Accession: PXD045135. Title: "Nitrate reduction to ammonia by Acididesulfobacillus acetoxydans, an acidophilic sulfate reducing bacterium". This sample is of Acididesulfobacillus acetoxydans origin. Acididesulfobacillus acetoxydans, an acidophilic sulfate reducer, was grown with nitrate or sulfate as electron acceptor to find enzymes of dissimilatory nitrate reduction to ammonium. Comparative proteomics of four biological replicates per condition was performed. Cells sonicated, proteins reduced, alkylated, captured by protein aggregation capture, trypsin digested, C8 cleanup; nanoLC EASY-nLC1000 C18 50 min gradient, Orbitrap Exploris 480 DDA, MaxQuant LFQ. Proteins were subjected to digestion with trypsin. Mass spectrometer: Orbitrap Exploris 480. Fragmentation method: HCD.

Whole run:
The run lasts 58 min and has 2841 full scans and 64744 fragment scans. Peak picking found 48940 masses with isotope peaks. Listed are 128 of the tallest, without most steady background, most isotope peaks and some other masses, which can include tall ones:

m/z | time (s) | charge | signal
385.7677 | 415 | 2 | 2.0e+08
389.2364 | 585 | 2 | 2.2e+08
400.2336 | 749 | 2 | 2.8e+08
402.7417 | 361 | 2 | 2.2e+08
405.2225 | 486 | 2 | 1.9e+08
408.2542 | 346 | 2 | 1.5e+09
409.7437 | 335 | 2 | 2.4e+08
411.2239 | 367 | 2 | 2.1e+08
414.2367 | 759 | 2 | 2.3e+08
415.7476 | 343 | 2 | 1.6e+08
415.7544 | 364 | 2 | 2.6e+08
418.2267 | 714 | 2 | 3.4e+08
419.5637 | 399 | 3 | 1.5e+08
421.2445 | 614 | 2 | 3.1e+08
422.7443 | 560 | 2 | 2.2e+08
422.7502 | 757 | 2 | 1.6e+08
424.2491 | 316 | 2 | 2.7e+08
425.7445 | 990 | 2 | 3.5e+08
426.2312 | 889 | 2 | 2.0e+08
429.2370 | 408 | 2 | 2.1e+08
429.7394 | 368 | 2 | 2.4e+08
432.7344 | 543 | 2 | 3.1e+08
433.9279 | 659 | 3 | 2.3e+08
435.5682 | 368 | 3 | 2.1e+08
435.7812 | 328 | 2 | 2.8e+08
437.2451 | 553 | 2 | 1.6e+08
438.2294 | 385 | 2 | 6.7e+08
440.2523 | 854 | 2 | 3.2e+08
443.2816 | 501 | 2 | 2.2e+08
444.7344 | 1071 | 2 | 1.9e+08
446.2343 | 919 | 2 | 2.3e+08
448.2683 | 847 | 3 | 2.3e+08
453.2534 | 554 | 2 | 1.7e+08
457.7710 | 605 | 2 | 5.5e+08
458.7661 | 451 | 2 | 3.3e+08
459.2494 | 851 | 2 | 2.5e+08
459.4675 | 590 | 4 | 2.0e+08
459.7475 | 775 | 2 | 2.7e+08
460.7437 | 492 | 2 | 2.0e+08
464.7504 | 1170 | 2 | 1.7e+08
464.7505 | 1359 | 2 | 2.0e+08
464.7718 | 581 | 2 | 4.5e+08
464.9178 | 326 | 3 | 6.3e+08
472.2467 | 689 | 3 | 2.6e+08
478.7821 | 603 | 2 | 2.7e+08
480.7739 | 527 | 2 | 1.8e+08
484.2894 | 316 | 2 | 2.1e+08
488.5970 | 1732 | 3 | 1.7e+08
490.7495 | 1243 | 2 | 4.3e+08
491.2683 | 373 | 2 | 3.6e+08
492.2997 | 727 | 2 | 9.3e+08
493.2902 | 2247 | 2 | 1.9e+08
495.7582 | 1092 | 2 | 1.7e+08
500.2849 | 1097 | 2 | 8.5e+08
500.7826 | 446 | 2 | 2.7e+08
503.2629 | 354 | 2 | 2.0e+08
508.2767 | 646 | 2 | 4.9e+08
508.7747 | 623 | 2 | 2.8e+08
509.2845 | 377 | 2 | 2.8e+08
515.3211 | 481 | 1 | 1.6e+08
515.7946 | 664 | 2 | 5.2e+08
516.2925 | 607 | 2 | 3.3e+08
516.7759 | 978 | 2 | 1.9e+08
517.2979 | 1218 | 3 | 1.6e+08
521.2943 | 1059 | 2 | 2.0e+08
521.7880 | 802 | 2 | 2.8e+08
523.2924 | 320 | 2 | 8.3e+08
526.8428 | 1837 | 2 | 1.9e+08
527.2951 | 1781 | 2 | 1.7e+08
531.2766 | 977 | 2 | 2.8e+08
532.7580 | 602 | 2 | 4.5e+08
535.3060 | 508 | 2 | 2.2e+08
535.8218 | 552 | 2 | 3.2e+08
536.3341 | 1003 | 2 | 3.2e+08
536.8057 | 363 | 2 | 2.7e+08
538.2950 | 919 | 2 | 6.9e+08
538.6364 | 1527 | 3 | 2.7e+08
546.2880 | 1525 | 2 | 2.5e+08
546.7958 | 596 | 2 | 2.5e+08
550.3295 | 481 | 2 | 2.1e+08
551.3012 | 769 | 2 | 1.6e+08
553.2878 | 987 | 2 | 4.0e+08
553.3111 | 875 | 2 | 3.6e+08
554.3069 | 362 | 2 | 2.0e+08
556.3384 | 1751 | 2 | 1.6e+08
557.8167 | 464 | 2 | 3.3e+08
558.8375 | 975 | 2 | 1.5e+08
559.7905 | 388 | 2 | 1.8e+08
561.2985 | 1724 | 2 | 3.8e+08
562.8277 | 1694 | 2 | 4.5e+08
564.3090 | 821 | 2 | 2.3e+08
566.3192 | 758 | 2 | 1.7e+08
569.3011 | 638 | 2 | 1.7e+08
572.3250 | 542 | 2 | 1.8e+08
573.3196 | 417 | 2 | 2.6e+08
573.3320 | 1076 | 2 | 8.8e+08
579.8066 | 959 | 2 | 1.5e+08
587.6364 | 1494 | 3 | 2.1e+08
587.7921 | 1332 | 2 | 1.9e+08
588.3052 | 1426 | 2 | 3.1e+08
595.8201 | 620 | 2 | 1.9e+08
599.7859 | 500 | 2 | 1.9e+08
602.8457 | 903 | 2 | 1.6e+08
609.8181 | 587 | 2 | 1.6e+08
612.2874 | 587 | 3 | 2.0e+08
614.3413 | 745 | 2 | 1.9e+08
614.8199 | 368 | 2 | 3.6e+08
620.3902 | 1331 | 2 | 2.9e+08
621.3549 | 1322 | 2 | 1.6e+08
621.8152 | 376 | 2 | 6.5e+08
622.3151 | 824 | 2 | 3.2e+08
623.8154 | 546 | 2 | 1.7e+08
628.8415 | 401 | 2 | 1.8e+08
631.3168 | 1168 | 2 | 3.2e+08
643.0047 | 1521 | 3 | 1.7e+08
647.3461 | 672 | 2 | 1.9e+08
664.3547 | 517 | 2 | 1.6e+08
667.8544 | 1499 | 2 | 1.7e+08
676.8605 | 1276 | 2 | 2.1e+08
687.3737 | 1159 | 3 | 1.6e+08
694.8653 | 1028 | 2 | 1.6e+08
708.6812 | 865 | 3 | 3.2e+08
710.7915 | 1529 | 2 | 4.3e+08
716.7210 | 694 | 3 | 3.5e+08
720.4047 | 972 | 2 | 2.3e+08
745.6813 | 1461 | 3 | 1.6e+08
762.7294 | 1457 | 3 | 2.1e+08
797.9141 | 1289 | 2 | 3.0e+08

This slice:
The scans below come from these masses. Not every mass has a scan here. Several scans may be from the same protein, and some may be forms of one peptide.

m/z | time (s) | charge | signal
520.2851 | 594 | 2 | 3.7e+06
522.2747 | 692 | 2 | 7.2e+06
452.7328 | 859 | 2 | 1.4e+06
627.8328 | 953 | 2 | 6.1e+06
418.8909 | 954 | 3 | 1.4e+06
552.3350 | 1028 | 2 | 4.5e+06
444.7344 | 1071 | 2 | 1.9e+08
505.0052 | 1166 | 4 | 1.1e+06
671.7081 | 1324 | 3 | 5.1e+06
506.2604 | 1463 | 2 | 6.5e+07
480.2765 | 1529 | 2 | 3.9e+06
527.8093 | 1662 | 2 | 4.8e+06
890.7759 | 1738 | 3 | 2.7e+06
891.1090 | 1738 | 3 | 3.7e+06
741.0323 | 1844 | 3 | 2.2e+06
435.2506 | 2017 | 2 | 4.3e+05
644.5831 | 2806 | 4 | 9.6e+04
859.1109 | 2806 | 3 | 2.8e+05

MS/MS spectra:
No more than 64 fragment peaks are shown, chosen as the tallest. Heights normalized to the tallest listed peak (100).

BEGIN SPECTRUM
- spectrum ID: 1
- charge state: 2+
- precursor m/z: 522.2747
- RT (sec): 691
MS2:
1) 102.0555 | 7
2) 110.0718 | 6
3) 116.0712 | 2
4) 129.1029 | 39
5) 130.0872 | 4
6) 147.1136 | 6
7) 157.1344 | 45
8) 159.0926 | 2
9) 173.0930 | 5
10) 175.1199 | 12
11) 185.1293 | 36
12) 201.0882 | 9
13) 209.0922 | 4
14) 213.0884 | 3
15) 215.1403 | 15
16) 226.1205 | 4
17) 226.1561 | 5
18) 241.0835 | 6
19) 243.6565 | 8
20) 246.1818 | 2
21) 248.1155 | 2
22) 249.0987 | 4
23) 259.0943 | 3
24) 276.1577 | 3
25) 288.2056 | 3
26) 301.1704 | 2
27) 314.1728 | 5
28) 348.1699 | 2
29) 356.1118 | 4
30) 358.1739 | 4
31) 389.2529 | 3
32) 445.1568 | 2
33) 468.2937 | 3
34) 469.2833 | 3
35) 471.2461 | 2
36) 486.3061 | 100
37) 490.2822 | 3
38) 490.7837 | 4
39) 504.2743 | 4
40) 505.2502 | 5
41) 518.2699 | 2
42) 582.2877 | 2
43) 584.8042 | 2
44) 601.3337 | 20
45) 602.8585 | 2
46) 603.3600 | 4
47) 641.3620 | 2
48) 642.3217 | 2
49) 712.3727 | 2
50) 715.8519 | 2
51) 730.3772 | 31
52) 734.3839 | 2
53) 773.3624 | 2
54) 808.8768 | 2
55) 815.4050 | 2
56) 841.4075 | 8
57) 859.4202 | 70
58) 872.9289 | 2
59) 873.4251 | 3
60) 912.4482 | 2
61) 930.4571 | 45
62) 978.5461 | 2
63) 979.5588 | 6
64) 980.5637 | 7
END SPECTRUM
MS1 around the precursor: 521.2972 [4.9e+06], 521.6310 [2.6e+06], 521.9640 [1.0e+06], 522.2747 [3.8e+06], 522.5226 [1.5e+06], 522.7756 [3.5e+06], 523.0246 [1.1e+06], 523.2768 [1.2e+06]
Sequences that fit:
#1 LAEEDPTIR (prob. 0.99)
Marked peaks: imm E (102.0555) | a2 (157.1344) | int. AE-28 (173.0930) | y1 (175.1199) | b2 (185.1293) | int. AE (201.0882) | int. DP (213.0884) | int. TI (215.1403) | int. EE-18 (241.0835) | y4^2 (243.6565) | int. EE (259.0943) | y2 (288.2056) | y5^2 (301.1704) | b3 (314.1728) | y3 (389.2529) | int. AEED (445.1568) | y4-18 (468.2937) | y4-17 (469.2833) | y4 (486.3061) | y5 (601.3337) | y6-18 (712.3727) | y6 (730.3772) | y7-18 (841.4075) | y7 (859.4202) | y8-18 (912.4482) | y8 (930.4571)

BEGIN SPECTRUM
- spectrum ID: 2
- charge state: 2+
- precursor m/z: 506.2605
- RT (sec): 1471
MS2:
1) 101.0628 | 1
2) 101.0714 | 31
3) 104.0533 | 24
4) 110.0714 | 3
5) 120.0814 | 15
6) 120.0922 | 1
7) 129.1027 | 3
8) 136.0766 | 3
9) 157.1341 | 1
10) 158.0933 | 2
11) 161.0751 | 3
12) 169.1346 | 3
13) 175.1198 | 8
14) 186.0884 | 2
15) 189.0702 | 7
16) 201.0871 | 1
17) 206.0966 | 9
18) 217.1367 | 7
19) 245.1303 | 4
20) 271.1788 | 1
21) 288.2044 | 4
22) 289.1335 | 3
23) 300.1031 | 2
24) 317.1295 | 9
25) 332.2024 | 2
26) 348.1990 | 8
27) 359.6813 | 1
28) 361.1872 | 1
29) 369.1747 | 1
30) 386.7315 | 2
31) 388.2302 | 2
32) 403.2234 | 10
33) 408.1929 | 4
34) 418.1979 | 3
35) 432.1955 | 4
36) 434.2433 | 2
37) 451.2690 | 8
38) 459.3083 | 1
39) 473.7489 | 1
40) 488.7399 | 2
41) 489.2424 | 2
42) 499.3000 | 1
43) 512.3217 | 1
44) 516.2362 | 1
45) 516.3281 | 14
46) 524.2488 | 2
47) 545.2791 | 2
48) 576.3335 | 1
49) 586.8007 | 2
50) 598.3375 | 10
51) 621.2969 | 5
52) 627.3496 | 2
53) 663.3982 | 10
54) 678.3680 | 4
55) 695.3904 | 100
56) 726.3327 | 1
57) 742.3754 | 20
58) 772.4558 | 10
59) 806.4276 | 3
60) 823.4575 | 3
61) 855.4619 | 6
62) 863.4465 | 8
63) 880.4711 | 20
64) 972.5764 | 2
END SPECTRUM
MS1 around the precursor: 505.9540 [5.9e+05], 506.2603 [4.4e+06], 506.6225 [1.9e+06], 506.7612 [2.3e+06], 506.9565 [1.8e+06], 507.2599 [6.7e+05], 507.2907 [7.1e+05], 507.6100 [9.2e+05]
Sequences that fit:
#1 MGQPFYLR (prob. 0.99)
Marked peaks: imm Q (101.0714) | imm M (104.0533) | imm F (120.0814) | imm Y (136.0766) | y1-17 (158.0933) | a2 (161.0751) | y1 (175.1198) | int. GQ (186.0884) | b2 (189.0702) | int. PF-28 (217.1367) | int. PF (245.1303) | y2-17 (271.1788) | y2 (288.2044) | a3 (289.1335) | b3-17 (300.1031) | b3 (317.1295) | y5^2 (348.1990) | int. PFY (408.1929) | y3-17 (434.2433) | y3 (451.2690) | y4 (598.3375) | y5-17 (678.3680) | y5 (695.3904) | y6-17 (806.4276) | y6 (823.4575) | y7-17 (863.4465) | y7 (880.4711)
Apparently also in the isolation window: LREIDDLFGGRVK (3+, m/z 506.62): y4 (459.3083) | b4 (512.3217) | y5 (516.3281) | b5 (627.3496) | y6 (663.3982) | b6 (742.3754) | b7 (855.4619)

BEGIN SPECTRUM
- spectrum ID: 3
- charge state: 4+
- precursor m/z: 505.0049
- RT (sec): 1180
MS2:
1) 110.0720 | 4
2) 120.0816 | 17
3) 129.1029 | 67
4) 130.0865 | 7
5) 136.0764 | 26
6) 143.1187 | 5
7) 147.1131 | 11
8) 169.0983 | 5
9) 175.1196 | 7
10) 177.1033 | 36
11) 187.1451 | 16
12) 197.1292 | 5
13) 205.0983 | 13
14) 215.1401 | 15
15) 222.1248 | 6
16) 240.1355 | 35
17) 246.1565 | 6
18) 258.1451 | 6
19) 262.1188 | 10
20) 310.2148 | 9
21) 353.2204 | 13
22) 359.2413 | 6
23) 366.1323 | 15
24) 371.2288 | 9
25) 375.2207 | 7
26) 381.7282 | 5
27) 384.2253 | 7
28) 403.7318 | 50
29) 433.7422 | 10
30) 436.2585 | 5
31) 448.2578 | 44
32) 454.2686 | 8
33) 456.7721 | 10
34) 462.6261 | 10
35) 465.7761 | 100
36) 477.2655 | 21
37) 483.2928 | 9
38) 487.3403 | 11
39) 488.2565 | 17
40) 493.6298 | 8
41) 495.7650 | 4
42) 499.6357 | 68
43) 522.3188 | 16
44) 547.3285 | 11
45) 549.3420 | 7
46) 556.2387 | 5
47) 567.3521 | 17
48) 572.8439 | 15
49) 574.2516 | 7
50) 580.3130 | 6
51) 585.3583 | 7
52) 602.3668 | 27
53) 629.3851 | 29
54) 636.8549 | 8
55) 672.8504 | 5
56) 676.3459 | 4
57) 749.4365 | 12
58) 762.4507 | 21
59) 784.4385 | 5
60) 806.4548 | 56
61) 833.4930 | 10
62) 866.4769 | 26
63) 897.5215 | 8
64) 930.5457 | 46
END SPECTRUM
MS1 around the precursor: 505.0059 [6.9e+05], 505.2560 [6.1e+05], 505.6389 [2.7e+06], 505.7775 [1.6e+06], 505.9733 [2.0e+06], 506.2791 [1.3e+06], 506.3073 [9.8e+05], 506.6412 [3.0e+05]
Sequences that fit:
#1 VSDGNTVSDYLPEEVKHK (prob. 0.60)
#2 none of these (prob. 0.40)
Marked peaks: imm H (110.0720) | y1-18 (129.1029) | y1-17 (130.0865) | imm Y (136.0764) | y1 (147.1131) | b2-18 (169.0983) | y7^2 (433.7422) | b6-18 (556.2387) | b6 (574.2516) | y11^2 (672.8504) | y7 (866.4769)
Apparently also in the isolation window: GFGFDKIAR (2+, m/z 505.78): y1 (175.1196) | b2 (205.0983) | y2 (246.1565) | b3 (262.1188) | y3 (359.2413) | y4 (487.3403) | y5 (602.3668) | y6 (749.4365) | y7 (806.4548)

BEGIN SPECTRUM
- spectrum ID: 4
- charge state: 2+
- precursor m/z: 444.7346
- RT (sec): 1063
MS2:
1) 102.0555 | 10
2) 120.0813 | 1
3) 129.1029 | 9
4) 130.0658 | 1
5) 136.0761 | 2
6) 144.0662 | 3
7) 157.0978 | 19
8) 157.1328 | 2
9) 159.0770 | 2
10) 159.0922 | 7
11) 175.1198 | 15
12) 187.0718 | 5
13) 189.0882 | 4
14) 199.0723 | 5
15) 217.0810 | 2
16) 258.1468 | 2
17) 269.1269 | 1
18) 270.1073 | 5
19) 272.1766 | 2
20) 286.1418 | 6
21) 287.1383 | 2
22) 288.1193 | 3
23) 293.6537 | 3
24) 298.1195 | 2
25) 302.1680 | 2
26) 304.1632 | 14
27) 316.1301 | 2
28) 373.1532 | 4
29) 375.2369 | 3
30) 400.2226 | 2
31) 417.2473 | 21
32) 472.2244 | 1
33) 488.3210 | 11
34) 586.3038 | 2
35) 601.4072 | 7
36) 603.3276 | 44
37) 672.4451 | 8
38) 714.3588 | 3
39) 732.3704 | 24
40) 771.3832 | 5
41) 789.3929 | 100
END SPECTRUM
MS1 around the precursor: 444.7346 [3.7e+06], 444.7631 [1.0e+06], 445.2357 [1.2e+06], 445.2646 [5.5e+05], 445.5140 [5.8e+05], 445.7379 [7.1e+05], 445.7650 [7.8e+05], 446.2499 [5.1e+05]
Sequences that fit:
#1 VGEWIER (prob. 0.99)
Marked peaks: imm E (102.0555) | a2 (129.1029) | b2 (157.0978) | int. GE-28 (159.0770) | imm W (159.0922) | y1 (175.1198) | int. GE (187.0718) | a3 (258.1468) | b3 (286.1418) | y2-17 (287.1383) | y4-17^2 (293.6537) | int. EW-18 (298.1195) | y4^2 (302.1680) | y2 (304.1632) | int. EW (316.1301) | int. GEW (373.1532) | y3-17 (400.2226) | y3 (417.2473) | b4 (472.2244) | y4-17 (586.3038) | y4 (603.3276) | y5 (732.3704) | y6-18 (771.3832) | y6 (789.3929)
Apparently also in the isolation window: DTAIILSR (2+, m/z 444.76): b2 (217.0810) | b3 (288.1193) | y3 (375.2369) | y4 (488.3210) | y5 (601.4072) | y6 (672.4451)

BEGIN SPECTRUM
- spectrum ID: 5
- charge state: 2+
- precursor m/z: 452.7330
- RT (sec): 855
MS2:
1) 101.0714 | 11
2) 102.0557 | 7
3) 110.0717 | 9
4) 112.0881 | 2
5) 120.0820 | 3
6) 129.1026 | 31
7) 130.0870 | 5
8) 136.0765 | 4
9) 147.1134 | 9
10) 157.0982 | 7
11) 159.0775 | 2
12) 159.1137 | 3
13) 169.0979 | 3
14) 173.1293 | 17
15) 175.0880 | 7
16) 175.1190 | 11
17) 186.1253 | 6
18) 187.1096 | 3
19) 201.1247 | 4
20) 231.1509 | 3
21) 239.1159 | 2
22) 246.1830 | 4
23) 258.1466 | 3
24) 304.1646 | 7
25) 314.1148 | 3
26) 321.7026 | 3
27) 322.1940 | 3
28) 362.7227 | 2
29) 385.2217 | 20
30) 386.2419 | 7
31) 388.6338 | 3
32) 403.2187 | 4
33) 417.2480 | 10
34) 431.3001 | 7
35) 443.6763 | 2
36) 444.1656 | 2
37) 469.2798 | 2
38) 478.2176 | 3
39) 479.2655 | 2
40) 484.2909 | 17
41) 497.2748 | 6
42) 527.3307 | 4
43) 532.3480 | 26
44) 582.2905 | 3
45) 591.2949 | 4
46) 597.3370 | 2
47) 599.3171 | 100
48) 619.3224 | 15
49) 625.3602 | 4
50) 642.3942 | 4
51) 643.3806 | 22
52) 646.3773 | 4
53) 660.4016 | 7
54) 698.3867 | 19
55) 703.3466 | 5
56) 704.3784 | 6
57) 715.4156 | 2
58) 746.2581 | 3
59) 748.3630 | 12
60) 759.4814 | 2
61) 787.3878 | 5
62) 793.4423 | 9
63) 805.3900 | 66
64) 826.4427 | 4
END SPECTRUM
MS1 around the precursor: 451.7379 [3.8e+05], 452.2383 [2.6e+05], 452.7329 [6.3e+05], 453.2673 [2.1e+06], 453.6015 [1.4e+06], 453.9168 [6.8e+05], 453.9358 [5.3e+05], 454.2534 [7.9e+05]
Against scan 4, this peptide measures about 16.00 Da heavier. Recurring here: scan 4's b2, y1, y2 and y3. Shifted by that mass: scan 4's y4 to 619.3224, y5 to 748.3630, y6 to 805.3900.
Sequences that fit:
#1 VGEW[+15.9949]IER (prob. 0.90)
Marked peaks: imm E (102.0557) | imm R-17 (112.0881) | a2 (129.1026) | b2 (157.0982) | y1 (175.1190) | a3 (258.1466) | y2 (304.1646) | y3 (417.2480) | y4 (619.3224) | y5 (748.3630) | y6-18 (787.3878) | y6 (805.3900)

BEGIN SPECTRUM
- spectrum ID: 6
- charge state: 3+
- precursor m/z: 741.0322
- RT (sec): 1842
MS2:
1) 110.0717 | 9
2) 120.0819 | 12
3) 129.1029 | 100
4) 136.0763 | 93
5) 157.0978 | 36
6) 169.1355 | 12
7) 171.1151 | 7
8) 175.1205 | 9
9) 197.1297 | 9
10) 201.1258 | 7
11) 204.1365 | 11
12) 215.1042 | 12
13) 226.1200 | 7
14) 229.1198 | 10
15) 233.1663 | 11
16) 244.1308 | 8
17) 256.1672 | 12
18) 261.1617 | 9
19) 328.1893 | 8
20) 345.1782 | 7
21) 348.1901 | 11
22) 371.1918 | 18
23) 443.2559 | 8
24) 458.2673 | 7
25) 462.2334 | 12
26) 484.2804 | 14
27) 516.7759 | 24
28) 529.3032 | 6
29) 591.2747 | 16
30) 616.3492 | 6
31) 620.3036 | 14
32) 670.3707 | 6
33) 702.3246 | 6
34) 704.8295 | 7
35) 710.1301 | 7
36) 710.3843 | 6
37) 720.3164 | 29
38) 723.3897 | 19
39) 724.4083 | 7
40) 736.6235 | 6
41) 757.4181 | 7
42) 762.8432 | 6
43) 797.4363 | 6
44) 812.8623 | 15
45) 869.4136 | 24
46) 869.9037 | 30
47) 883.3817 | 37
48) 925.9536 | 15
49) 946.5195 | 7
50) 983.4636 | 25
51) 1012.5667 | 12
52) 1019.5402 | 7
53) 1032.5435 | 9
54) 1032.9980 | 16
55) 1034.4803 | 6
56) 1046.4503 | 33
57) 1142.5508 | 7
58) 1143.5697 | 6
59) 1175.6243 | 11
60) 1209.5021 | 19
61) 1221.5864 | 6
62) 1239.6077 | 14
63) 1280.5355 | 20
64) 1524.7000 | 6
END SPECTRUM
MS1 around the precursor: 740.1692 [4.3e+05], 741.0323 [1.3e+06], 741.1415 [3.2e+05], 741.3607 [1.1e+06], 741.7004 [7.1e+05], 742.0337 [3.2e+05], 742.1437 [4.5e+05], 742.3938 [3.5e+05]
Sequences that fit:
#1 GVVDILTDKAYYYEENGSGK (prob. 0.99)
Marked peaks: a2 (129.1029) | imm Y (136.0763) | b2 (157.0978) | int. DI-28 (201.1258) | y2 (204.1365) | int. VD (215.1042) | int. DI (229.1198) | int. DK (244.1308) | b3 (256.1672) | int. VDI (328.1893) | int. TDK (345.1782) | y4 (348.1901) | b4 (371.1918) | int. DILT (443.2559) | int. LTDK (458.2673) | y5 (462.2334) | b5 (484.2804) | y6 (591.2747) | y12^2 (704.8295) | y7 (720.3164) | y14^2 (812.8623) | y15^2 (869.4136) | y8 (883.3817) | y16^2 (925.9536) | y17^2 (983.4636) | b10 (1012.5667) | y18^2 (1032.9980) | y9 (1046.4503) | b11 (1175.6243) | y10 (1209.5021) | y11 (1280.5355)

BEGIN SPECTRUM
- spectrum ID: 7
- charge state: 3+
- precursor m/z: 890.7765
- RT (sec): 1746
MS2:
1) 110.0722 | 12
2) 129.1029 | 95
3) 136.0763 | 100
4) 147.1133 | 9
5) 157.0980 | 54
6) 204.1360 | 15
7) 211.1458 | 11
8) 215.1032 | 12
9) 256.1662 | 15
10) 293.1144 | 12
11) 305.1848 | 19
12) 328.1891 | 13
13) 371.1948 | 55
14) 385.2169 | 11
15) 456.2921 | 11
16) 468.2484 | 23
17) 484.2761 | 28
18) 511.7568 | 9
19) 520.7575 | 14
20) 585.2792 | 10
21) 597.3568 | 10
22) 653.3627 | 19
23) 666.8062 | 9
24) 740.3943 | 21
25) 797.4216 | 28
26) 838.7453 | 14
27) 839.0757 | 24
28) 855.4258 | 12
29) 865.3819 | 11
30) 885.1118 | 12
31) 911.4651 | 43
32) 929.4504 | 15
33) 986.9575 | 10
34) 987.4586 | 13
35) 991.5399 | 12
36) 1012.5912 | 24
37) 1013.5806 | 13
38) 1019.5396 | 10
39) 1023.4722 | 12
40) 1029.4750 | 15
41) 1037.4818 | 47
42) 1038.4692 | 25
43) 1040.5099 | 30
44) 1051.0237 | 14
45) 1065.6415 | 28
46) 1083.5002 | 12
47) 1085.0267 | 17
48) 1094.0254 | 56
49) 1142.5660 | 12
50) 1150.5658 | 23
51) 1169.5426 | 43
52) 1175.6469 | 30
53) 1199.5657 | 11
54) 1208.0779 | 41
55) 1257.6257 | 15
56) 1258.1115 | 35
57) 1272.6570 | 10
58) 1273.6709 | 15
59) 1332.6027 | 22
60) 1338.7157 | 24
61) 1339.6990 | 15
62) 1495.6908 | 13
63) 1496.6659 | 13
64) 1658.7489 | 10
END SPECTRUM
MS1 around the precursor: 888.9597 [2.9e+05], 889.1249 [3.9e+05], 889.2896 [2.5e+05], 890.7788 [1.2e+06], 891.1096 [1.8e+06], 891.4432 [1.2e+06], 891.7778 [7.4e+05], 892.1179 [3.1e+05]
Against scan 6, this peptide measures about 449.23 Da heavier. Recurring here: that scan's b2, b3, b4, b5, b11 and y2. Shifted by that mass: scan 6's y4 to 797.4216 (y8 here), y5 to 911.4651 (y9 here), y6 to 1040.5099 (y10 here), y7 to 1169.5426 (y11 here), y8 to 1332.6027 (y12 here).
Sequences that fit:
#1 GVVDILTDKAYYYEENGSGKYTGK (prob. 0.99)
Marked peaks: a2 (129.1029) | imm Y (136.0763) | y1 (147.1133) | b2 (157.0980) | y2 (204.1360) | int. VD (215.1032) | b3 (256.1662) | int. YE (293.1144) | y3 (305.1848) | int. VDI (328.1891) | b4 (371.1948) | y4 (468.2484) | b5 (484.2761) | y10-18^2 (511.7568) | y10^2 (520.7575) | y11^2 (585.2792) | b6 (597.3568) | y6 (653.3627) | y12^2 (666.8062) | y7 (740.3943) | y8 (797.4216) | y22^3 (838.7453) | y22^3 M+1 (839.0757) | y15^2 (865.3819) | prec-17^3 (885.1118) | y9 (911.4651) | y16^2 (929.4504) | y17^2 (986.9575) | y17^2 M+1 (987.4586) | b10 (1012.5912) | y10-17 (1023.4722) | b19-17^2 (1029.4750) | y18^2 (1037.4818) | y10 (1040.5099) | y19-18^2 (1085.0267) | y19^2 (1094.0254) | y20^2 (1150.5658) | y11 (1169.5426) | b11 (1175.6469) | y21-17^2 (1199.5657) | y21^2 (1208.0779) | y22^2 (1257.6257) | y12 (1332.6027) | b12 (1338.7157) | y13 (1495.6908) | y14 (1658.7489)

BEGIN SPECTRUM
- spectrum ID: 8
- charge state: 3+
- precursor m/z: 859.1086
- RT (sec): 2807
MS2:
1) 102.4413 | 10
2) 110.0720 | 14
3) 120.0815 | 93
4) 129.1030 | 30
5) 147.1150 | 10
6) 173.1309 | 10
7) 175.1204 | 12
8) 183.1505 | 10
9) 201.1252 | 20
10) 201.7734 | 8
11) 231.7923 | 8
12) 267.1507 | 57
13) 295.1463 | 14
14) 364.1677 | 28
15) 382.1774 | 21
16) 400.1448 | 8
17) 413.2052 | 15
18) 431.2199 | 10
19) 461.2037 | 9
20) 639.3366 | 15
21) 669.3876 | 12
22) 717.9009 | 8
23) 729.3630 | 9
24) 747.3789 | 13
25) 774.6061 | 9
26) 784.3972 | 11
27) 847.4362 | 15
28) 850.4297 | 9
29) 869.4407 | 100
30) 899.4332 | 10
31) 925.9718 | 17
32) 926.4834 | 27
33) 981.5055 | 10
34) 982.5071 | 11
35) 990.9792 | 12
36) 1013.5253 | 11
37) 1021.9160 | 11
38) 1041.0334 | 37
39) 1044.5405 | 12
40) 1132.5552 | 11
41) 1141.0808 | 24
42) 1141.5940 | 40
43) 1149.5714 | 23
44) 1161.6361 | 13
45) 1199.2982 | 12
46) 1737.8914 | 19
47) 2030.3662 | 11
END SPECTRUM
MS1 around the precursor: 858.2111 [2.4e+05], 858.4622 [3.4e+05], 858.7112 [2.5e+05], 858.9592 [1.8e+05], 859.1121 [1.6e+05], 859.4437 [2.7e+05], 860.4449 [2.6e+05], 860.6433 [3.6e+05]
Sequences that fit:
#1 FFSLTEIPFTDKHIDDFIFSR (prob. 0.99)
Marked peaks: imm H (110.0720) | imm F (120.0815) | int. SL-28 (173.1309) | y1 (175.1204) | int. SL (201.1252) | a2 (267.1507) | b2 (295.1463) | b3-18 (364.1677) | b3 (382.1774) | int. SLTE (431.2199) | int. PFTD (461.2037) | y10^2 (639.3366) | y5 (669.3876) | y12^2 (747.3789) | y6 (784.3972) | y14^2 (869.4407) | y7 (899.4332) | y15^2 (925.9718) | y16-18^2 (981.5055) | y17^2 (1041.0334) | y9-17 (1132.5552) | y19^2 (1141.0808) | y9 (1149.5714) | y14 (1737.8914)

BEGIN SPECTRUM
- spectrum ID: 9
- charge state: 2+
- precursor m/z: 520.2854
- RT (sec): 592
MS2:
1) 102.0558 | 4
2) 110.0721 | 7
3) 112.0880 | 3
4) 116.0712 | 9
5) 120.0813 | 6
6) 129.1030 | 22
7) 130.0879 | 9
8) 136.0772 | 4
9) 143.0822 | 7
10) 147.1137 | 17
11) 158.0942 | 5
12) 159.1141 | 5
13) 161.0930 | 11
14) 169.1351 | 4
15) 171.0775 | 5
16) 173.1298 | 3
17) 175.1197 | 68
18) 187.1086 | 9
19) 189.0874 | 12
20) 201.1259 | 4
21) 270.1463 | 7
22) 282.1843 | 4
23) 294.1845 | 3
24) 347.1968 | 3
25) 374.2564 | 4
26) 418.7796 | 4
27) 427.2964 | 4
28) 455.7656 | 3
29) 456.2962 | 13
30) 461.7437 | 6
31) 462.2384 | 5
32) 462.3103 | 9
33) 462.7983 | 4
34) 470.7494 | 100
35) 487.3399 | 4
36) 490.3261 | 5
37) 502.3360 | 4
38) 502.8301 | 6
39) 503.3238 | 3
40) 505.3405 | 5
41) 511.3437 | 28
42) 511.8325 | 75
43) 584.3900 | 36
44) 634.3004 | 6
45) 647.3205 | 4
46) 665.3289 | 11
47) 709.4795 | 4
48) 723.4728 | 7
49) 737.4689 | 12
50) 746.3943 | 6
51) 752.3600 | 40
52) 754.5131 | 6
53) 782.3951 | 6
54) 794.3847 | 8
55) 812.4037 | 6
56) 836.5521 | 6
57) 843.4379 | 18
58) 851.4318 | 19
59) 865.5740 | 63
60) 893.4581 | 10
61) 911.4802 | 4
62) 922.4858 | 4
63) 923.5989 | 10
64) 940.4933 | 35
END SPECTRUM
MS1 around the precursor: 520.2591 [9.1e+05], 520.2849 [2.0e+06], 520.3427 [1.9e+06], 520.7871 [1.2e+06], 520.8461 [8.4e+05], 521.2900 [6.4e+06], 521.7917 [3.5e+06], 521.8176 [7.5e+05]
Sequences that fit:
#1 VPYRETFK (prob. 0.90)
Marked peaks: imm E (102.0558) | imm R-17 (112.0880) | imm F (120.0813) | y1-18 (129.1030) | y1-17 (130.0879) | imm Y (136.0772) | y1 (147.1137) | a2 (169.1351) | y2 (294.1845) | y7-18^2 (461.7437) | y7-17^2 (462.2384) | y7^2 (470.7494) | int. PYRET (647.3205) | b6 (746.3943) | int. PYRETF (794.3847) | y6 (843.4379) | b7 (893.4581) | y7-18 (922.4858) | y7 (940.4933)
Apparently also in the isolation window: STVSGFNAEK (2+, m/z 520.26): b2 (189.0874) | y3 (347.1968) | y6 (665.3289) | y7 (752.3600) | y8 (851.4318)

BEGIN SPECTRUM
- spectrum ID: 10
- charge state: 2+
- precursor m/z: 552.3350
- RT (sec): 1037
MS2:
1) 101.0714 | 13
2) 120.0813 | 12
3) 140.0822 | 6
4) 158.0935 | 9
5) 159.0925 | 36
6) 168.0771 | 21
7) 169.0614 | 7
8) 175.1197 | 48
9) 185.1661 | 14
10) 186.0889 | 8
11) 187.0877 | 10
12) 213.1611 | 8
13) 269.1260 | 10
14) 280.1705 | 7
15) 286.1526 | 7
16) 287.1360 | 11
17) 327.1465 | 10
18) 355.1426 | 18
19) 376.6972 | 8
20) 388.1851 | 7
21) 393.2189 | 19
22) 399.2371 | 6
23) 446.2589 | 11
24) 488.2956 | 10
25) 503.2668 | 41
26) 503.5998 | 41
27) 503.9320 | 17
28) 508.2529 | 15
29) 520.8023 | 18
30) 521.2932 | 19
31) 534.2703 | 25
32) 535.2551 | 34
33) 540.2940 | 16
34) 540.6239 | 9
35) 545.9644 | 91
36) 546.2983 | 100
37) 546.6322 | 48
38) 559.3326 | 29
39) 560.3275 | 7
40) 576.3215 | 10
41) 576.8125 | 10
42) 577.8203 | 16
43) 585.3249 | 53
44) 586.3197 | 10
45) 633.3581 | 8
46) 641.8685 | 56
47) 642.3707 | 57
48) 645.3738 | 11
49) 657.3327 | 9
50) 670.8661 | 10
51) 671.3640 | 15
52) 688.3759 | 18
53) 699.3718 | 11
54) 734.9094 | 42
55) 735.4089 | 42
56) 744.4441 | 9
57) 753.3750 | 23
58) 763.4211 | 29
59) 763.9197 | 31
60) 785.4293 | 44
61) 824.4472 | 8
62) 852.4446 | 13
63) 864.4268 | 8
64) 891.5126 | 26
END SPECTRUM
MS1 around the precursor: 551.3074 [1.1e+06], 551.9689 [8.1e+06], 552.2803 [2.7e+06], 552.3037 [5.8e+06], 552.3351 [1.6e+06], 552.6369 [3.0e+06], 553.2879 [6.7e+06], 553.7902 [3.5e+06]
Sequences that fit:
#1 VIFVNKLDR (prob. 0.90)
Marked peaks: imm F (120.0813) | y1-17 (158.0935) | y1 (175.1197) | a2 (185.1661) | b2 (213.1611) | y7^2 (446.2589) | y5 (645.3738) | y6 (744.4441) | y7 (891.5126)
Apparently also in the isolation window: QGWLERVPEAANRK (3+, m/z 551.97): b2 (186.0889) | y4 (488.2956) | y5 (559.3326) | y6 (688.3759) | y7 (785.4293)

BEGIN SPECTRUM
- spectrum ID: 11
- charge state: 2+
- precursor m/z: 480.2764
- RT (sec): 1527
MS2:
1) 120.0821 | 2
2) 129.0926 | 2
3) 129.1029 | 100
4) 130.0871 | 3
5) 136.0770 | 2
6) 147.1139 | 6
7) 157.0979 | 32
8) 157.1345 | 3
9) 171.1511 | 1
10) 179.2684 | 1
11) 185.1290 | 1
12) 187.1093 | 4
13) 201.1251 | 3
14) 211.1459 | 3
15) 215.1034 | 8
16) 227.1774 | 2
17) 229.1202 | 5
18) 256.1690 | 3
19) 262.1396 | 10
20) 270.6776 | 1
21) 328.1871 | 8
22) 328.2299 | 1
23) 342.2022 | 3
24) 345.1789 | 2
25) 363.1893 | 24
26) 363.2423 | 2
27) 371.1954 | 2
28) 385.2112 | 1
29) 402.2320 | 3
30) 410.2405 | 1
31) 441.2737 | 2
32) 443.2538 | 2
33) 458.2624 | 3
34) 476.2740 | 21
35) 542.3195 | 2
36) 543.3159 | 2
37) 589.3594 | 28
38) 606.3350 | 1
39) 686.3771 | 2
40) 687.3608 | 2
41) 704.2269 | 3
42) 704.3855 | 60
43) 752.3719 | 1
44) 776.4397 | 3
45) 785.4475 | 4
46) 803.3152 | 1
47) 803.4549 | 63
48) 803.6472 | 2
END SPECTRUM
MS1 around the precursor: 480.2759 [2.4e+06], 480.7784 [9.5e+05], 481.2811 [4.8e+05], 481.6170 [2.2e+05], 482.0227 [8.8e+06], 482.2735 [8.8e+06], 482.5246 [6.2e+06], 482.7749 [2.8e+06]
Relative to scan 6, the neutral mass is about 1261.54 Da lighter. The peaks in common include that scan's b2, b3 and b4. Shifted by that mass, divided by the ion's charge: scan 6's y18^2 to 402.2320 (y7^2 here).
Sequences that fit:
#1 GVVDILTDK (prob. 0.99)
Marked peaks: a2 (129.1029) | y1-17 (130.0871) | y1 (147.1139) | b2 (157.0979) | int. VD-28 (187.1093) | int. DI-28 (201.1251) | int. VD (215.1034) | int. IL (227.1774) | int. DI (229.1202) | b3 (256.1690) | y2 (262.1396) | int. VDI (328.1871) | int. DIL (342.2022) | y3-18 (345.1789) | y3 (363.1893) | b4 (371.1954) | y7^2 (402.2320) | int. VDIL (441.2737) | y8-17^2 (443.2538) | y4-18 (458.2624) | y4 (476.2740) | y5 (589.3594) | y6-18 (686.3771) | y6-17 (687.3608) | y6 (704.3855) | y7-18 (785.4475) | y7 (803.4549)

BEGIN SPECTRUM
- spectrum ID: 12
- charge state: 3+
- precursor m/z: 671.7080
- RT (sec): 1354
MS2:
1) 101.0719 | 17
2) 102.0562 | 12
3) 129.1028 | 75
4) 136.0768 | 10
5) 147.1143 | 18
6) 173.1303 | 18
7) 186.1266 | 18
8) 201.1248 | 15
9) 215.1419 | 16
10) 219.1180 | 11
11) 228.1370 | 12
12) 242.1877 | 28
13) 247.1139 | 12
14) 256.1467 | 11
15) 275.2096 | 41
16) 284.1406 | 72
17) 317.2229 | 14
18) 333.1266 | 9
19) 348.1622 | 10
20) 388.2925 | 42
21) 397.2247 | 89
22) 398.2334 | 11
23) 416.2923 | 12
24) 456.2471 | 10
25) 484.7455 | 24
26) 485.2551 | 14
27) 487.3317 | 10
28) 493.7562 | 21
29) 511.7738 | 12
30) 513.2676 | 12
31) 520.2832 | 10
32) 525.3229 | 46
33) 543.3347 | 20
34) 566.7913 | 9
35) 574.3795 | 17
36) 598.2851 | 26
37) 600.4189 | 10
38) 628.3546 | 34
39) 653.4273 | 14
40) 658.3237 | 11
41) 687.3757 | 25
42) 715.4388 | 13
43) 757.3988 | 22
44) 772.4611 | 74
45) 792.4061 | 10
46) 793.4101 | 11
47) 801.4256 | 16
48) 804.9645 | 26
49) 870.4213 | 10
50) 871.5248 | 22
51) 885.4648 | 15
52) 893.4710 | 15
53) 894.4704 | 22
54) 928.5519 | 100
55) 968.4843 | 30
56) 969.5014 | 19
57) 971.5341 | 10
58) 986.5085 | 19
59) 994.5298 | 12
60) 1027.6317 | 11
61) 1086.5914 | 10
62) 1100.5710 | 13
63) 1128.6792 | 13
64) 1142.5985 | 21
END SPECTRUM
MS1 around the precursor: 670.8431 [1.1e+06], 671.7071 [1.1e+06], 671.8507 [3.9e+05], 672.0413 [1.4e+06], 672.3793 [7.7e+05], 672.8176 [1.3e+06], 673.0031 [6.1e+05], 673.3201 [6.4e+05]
Sequences that fit:
#1 GKTQENVQTVGVGDIAVVAK (prob. 0.99)
Marked peaks: imm Q (101.0719) | imm E (102.0562) | y1-18 (129.1028) | y1 (147.1143) | b2 (186.1266) | y2-17 (201.1248) | int. VQ (228.1370) | y3 (317.2229) | b4-18 (397.2247) | y4 (416.2923) | b9-18^2 (484.7455) | y5 (487.3317) | b9^2 (493.7562) | y6 (600.4189) | b6 (658.3237) | y7 (715.4388) | b7 (757.3988) | y8 (772.4611) | y9 (871.5248) | b8 (885.4648) | y10 (928.5519) | b9-18 (968.4843) | b9 (986.5085) | y11 (1027.6317) | y12 (1128.6792) | b11 (1142.5985)
Apparently also in the isolation window: ELEGLNPENLKS (2+, m/z 671.85): y6 (687.3757) | y7 (801.4256) | y9 (971.5341) | y10 (1100.5710)

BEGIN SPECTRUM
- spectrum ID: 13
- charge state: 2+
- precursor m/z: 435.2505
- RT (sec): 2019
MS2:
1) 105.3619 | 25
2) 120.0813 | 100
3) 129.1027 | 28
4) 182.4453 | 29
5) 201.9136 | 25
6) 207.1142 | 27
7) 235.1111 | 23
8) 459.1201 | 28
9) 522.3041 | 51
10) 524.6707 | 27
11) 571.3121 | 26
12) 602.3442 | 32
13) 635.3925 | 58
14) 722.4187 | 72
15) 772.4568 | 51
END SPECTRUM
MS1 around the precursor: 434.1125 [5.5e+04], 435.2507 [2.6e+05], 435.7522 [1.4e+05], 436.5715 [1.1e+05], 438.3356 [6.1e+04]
Sequences that fit:
#1 FSLSFLR (prob. 0.99)
Marked peaks: imm F (120.0813) | a2 (207.1142) | b2 (235.1111) | y4 (522.3041) | y5 (635.3925) | y6 (722.4187)

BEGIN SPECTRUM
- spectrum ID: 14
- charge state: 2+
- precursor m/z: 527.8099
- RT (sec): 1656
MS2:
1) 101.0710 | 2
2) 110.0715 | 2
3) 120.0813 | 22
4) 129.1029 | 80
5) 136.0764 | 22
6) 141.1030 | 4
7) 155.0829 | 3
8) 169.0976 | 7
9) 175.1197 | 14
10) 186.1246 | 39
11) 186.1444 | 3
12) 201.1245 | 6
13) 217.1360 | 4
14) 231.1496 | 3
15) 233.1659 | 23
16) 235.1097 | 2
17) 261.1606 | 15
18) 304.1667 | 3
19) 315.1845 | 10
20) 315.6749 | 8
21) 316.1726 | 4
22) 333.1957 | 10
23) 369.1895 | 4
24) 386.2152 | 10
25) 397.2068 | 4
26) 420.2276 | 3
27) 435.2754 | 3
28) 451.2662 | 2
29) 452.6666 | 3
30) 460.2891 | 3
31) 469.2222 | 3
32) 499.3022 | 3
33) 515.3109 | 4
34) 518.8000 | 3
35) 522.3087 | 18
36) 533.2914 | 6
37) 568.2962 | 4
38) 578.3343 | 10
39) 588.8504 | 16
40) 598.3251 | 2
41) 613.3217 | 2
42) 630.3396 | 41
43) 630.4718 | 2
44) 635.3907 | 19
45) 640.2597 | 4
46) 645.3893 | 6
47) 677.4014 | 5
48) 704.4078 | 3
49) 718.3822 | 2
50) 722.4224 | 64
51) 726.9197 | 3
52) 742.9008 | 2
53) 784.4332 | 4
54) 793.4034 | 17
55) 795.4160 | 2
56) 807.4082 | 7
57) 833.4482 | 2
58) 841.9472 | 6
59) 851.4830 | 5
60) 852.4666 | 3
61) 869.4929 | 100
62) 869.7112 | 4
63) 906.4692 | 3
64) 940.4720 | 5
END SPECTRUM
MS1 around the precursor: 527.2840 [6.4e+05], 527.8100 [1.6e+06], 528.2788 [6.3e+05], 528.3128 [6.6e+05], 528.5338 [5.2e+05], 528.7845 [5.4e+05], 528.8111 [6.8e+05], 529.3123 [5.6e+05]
Compared with scan 13, the neutral mass is about 185.12 Da heavier. Shared peaks include that scan's y4, y5 and y6. Moved by the same mass: that scan's b2 to 420.2276 (b4 here).
Sequences that fit:
#1 GKFSLSFLR (prob. 0.99)
Marked peaks: imm F (120.0813) | b2-17 (169.0976) | y1 (175.1197) | b2 (186.1246) | int. SL (201.1245) | int. FS (235.1097) | b3-18 (315.1845) | b3-17 (316.1726) | b3 (333.1957) | b4 (420.2276) | y3 (435.2754) | y8^2 (499.3022) | prec-18^2 (518.8000) | y4 (522.3087) | y5 (635.3907) | y6-18 (704.4078) | y6 (722.4224) | y7-18 (851.4830) | y7-17 (852.4666) | y7 (869.4929)
Apparently also in the isolation window: IFYPFPNR (2+, m/z 527.28): b2 (261.1606) | y3 (386.2152) | y5 (630.3396) | y6 (793.4034) | y7 (940.4720)

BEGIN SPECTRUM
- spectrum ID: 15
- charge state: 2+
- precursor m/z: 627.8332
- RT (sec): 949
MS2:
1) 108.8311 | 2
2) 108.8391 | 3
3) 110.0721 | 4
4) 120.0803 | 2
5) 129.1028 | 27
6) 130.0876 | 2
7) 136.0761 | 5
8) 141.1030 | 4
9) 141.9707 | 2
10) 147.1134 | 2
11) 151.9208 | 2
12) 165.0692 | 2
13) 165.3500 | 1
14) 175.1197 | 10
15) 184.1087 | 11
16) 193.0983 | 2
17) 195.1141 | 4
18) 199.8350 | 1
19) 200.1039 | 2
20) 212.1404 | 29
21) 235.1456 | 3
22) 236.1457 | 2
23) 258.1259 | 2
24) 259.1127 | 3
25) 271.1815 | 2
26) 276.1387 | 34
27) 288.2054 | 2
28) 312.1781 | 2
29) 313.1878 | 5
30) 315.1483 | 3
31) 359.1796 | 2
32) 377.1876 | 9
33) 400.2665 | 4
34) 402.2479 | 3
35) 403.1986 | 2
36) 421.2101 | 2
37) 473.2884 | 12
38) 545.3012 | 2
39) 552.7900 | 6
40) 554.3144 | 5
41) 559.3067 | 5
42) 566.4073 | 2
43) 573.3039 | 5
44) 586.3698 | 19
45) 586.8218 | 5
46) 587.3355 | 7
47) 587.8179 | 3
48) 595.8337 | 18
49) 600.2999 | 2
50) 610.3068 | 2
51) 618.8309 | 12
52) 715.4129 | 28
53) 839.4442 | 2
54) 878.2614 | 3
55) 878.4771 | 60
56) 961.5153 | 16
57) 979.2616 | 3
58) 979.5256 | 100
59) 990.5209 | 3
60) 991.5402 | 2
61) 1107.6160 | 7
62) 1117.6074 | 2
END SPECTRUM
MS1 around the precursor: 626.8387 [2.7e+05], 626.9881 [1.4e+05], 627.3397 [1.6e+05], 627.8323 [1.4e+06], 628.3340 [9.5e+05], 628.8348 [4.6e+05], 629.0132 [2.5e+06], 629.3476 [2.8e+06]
Sequences that fit:
#1 M[+15.9949]KTYELANLR (prob. 0.99)
Marked peaks: imm Y (136.0761) | y1 (175.1197) | b2-64 (212.1404) | b2-18 (258.1259) | b2-17 (259.1127) | b2 (276.1387) | y2 (288.2054) | b3-64 (313.1878) | b3-18 (359.1796) | b3 (377.1876) | y3 (402.2479) | y4 (473.2884) | y9^2 (554.3144) | y5 (586.3698) | prec-64^2 (595.8337) | prec-18^2 (618.8309) | y6 (715.4129) | y7 (878.4771) | y8-18 (961.5153) | y8 (979.5256) | y9 (1107.6160)

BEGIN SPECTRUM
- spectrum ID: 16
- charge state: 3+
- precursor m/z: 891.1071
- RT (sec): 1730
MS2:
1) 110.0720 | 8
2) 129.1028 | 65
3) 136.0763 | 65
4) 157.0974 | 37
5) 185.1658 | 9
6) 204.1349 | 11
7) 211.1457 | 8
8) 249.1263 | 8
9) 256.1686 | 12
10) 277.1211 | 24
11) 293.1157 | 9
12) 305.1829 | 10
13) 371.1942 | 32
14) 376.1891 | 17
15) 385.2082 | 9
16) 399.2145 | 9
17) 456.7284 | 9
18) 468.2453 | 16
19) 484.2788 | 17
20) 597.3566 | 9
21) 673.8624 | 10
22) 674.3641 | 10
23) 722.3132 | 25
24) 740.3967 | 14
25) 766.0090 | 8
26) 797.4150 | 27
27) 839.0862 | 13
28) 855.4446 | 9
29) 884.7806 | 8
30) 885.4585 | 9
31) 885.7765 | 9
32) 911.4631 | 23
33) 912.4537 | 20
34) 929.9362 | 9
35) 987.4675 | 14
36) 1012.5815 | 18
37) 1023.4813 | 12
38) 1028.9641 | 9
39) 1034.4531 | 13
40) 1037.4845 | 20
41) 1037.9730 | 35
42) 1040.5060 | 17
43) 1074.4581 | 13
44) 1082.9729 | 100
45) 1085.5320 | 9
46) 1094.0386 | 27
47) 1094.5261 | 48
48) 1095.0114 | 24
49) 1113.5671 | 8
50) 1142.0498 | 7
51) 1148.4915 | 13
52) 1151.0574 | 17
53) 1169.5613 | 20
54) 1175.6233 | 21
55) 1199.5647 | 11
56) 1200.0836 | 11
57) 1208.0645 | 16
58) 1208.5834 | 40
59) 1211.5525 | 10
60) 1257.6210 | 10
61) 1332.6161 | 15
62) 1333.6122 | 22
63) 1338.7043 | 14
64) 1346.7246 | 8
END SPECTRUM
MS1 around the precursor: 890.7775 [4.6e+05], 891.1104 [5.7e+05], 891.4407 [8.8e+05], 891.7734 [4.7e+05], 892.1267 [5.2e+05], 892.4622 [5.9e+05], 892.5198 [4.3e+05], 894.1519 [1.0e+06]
Sequences that fit:
#1 GVVDILTDKAYYYEENGSGKYTGK selected as M+1 (prob. 0.25)
#2 GVVDILTDKAYYYEEN[+0.9840]GSGKYTGK (prob. 0.25)
#3 none of these (prob. 0.50)
A deamidated peptide is hard to tell from a heavier isotope of the unmodified one.
Marked peaks, assuming the first: a2 (129.1028) | imm Y (136.0763) | b2 (157.0974) | y2 (204.1349) | b3 (256.1686) | int. YE (293.1157) | y3 (305.1829) | b4 (371.1942) | y8^2 (399.2145) | y4 (468.2453) | b5 (484.2788) | b6 (597.3566) | y7 (740.3967) | y8 (797.4150) | prec-18^3 (884.7806) | y9 (911.4631) | b10 (1012.5815) | y10-17 (1023.4813) | b19-18^2 (1028.9641) | y18^2 (1037.4845) | b19^2 (1037.9730) | y10 (1040.5060) | y20-17^2 (1142.0498) | y11 (1169.5613) | b11 (1175.6233) | y21-17^2 (1199.5647) | y21^2 (1208.0645) | y22^2 (1257.6210) | y12 (1332.6161) | y12 M+1 (1333.6122) | b12 (1338.7043)

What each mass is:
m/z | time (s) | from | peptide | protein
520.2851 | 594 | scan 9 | VPYRETFK | Elongation factor G (A0A8S0VWZ4)
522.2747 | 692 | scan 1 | LAEEDPTIR | Elongation factor G (A0A8S0VWZ4)
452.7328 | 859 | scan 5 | VGEW[+15.9949]IER | Sulfite reductase (NADPH) (A0A8S0X3E4)
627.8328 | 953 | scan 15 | M[+15.9949]KTYELANLR | Elongation factor G (A0A8S0VWZ4)
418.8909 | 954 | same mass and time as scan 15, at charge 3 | M[+15.9949]KTYELANLR | Elongation factor G (A0A8S0VWZ4)
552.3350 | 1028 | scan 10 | VIFVNKLDR | Elongation factor G (A0A8S0VWZ4)
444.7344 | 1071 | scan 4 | VGEWIER | Sulfite reductase (NADPH) (A0A8S0X3E4)
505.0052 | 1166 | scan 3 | VSDGNTVSDYLPEEVKHK (uncertain) | Elongation factor G (A0A8S0VWZ4), if the peptide is right
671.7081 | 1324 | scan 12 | GKTQENVQTVGVGDIAVVAK | Elongation factor G (A0A8S0VWZ4)
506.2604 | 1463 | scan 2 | MGQPFYLR | Elongation factor G (A0A8S0VWZ4)
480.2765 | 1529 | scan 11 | GVVDILTDK | Elongation factor G (A0A8S0VWZ4)
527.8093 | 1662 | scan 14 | GKFSLSFLR | Elongation factor G (A0A8S0VWZ4)
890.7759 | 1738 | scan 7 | GVVDILTDKAYYYEENGSGKYTGK | Elongation factor G (A0A8S0VWZ4)
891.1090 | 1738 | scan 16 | GVVDILTDKAYYYEENGSGKYTGK selected as M+1 (only a guess) | Elongation factor G (A0A8S0VWZ4), if the peptide is right
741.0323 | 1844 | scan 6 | GVVDILTDKAYYYEENGSGK | Elongation factor G (A0A8S0VWZ4)
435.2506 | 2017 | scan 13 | FSLSFLR | Elongation factor G (A0A8S0VWZ4)
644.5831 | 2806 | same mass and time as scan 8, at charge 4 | FFSLTEIPFTDKHIDDFIFSR | Sulfite reductase (NADPH) (A0A8S0X3E4)
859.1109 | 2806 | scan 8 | FFSLTEIPFTDKHIDDFIFSR | Sulfite reductase (NADPH) (A0A8S0X3E4)

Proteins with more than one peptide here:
- Scans 1, 2, 6, 7, 9, 10, 11, 12, 13, 14 and 15: 11 peptides of Elongation factor G (DEACI_2069, A0A8S0VWZ4). These scans cover residues 1-10, 130-138, 174-197, 330-357, 408-416, 458-465 and 643-651 of its 673 residues. Scans 3 and 16 may belong here too.
- Scans 4, 5 and 8: 2 peptides of Sulfite reductase (NADPH) (DEACI_0669, A0A8S0X3E4). These scans cover residues 309-315 and 321-341 of its 352 residues.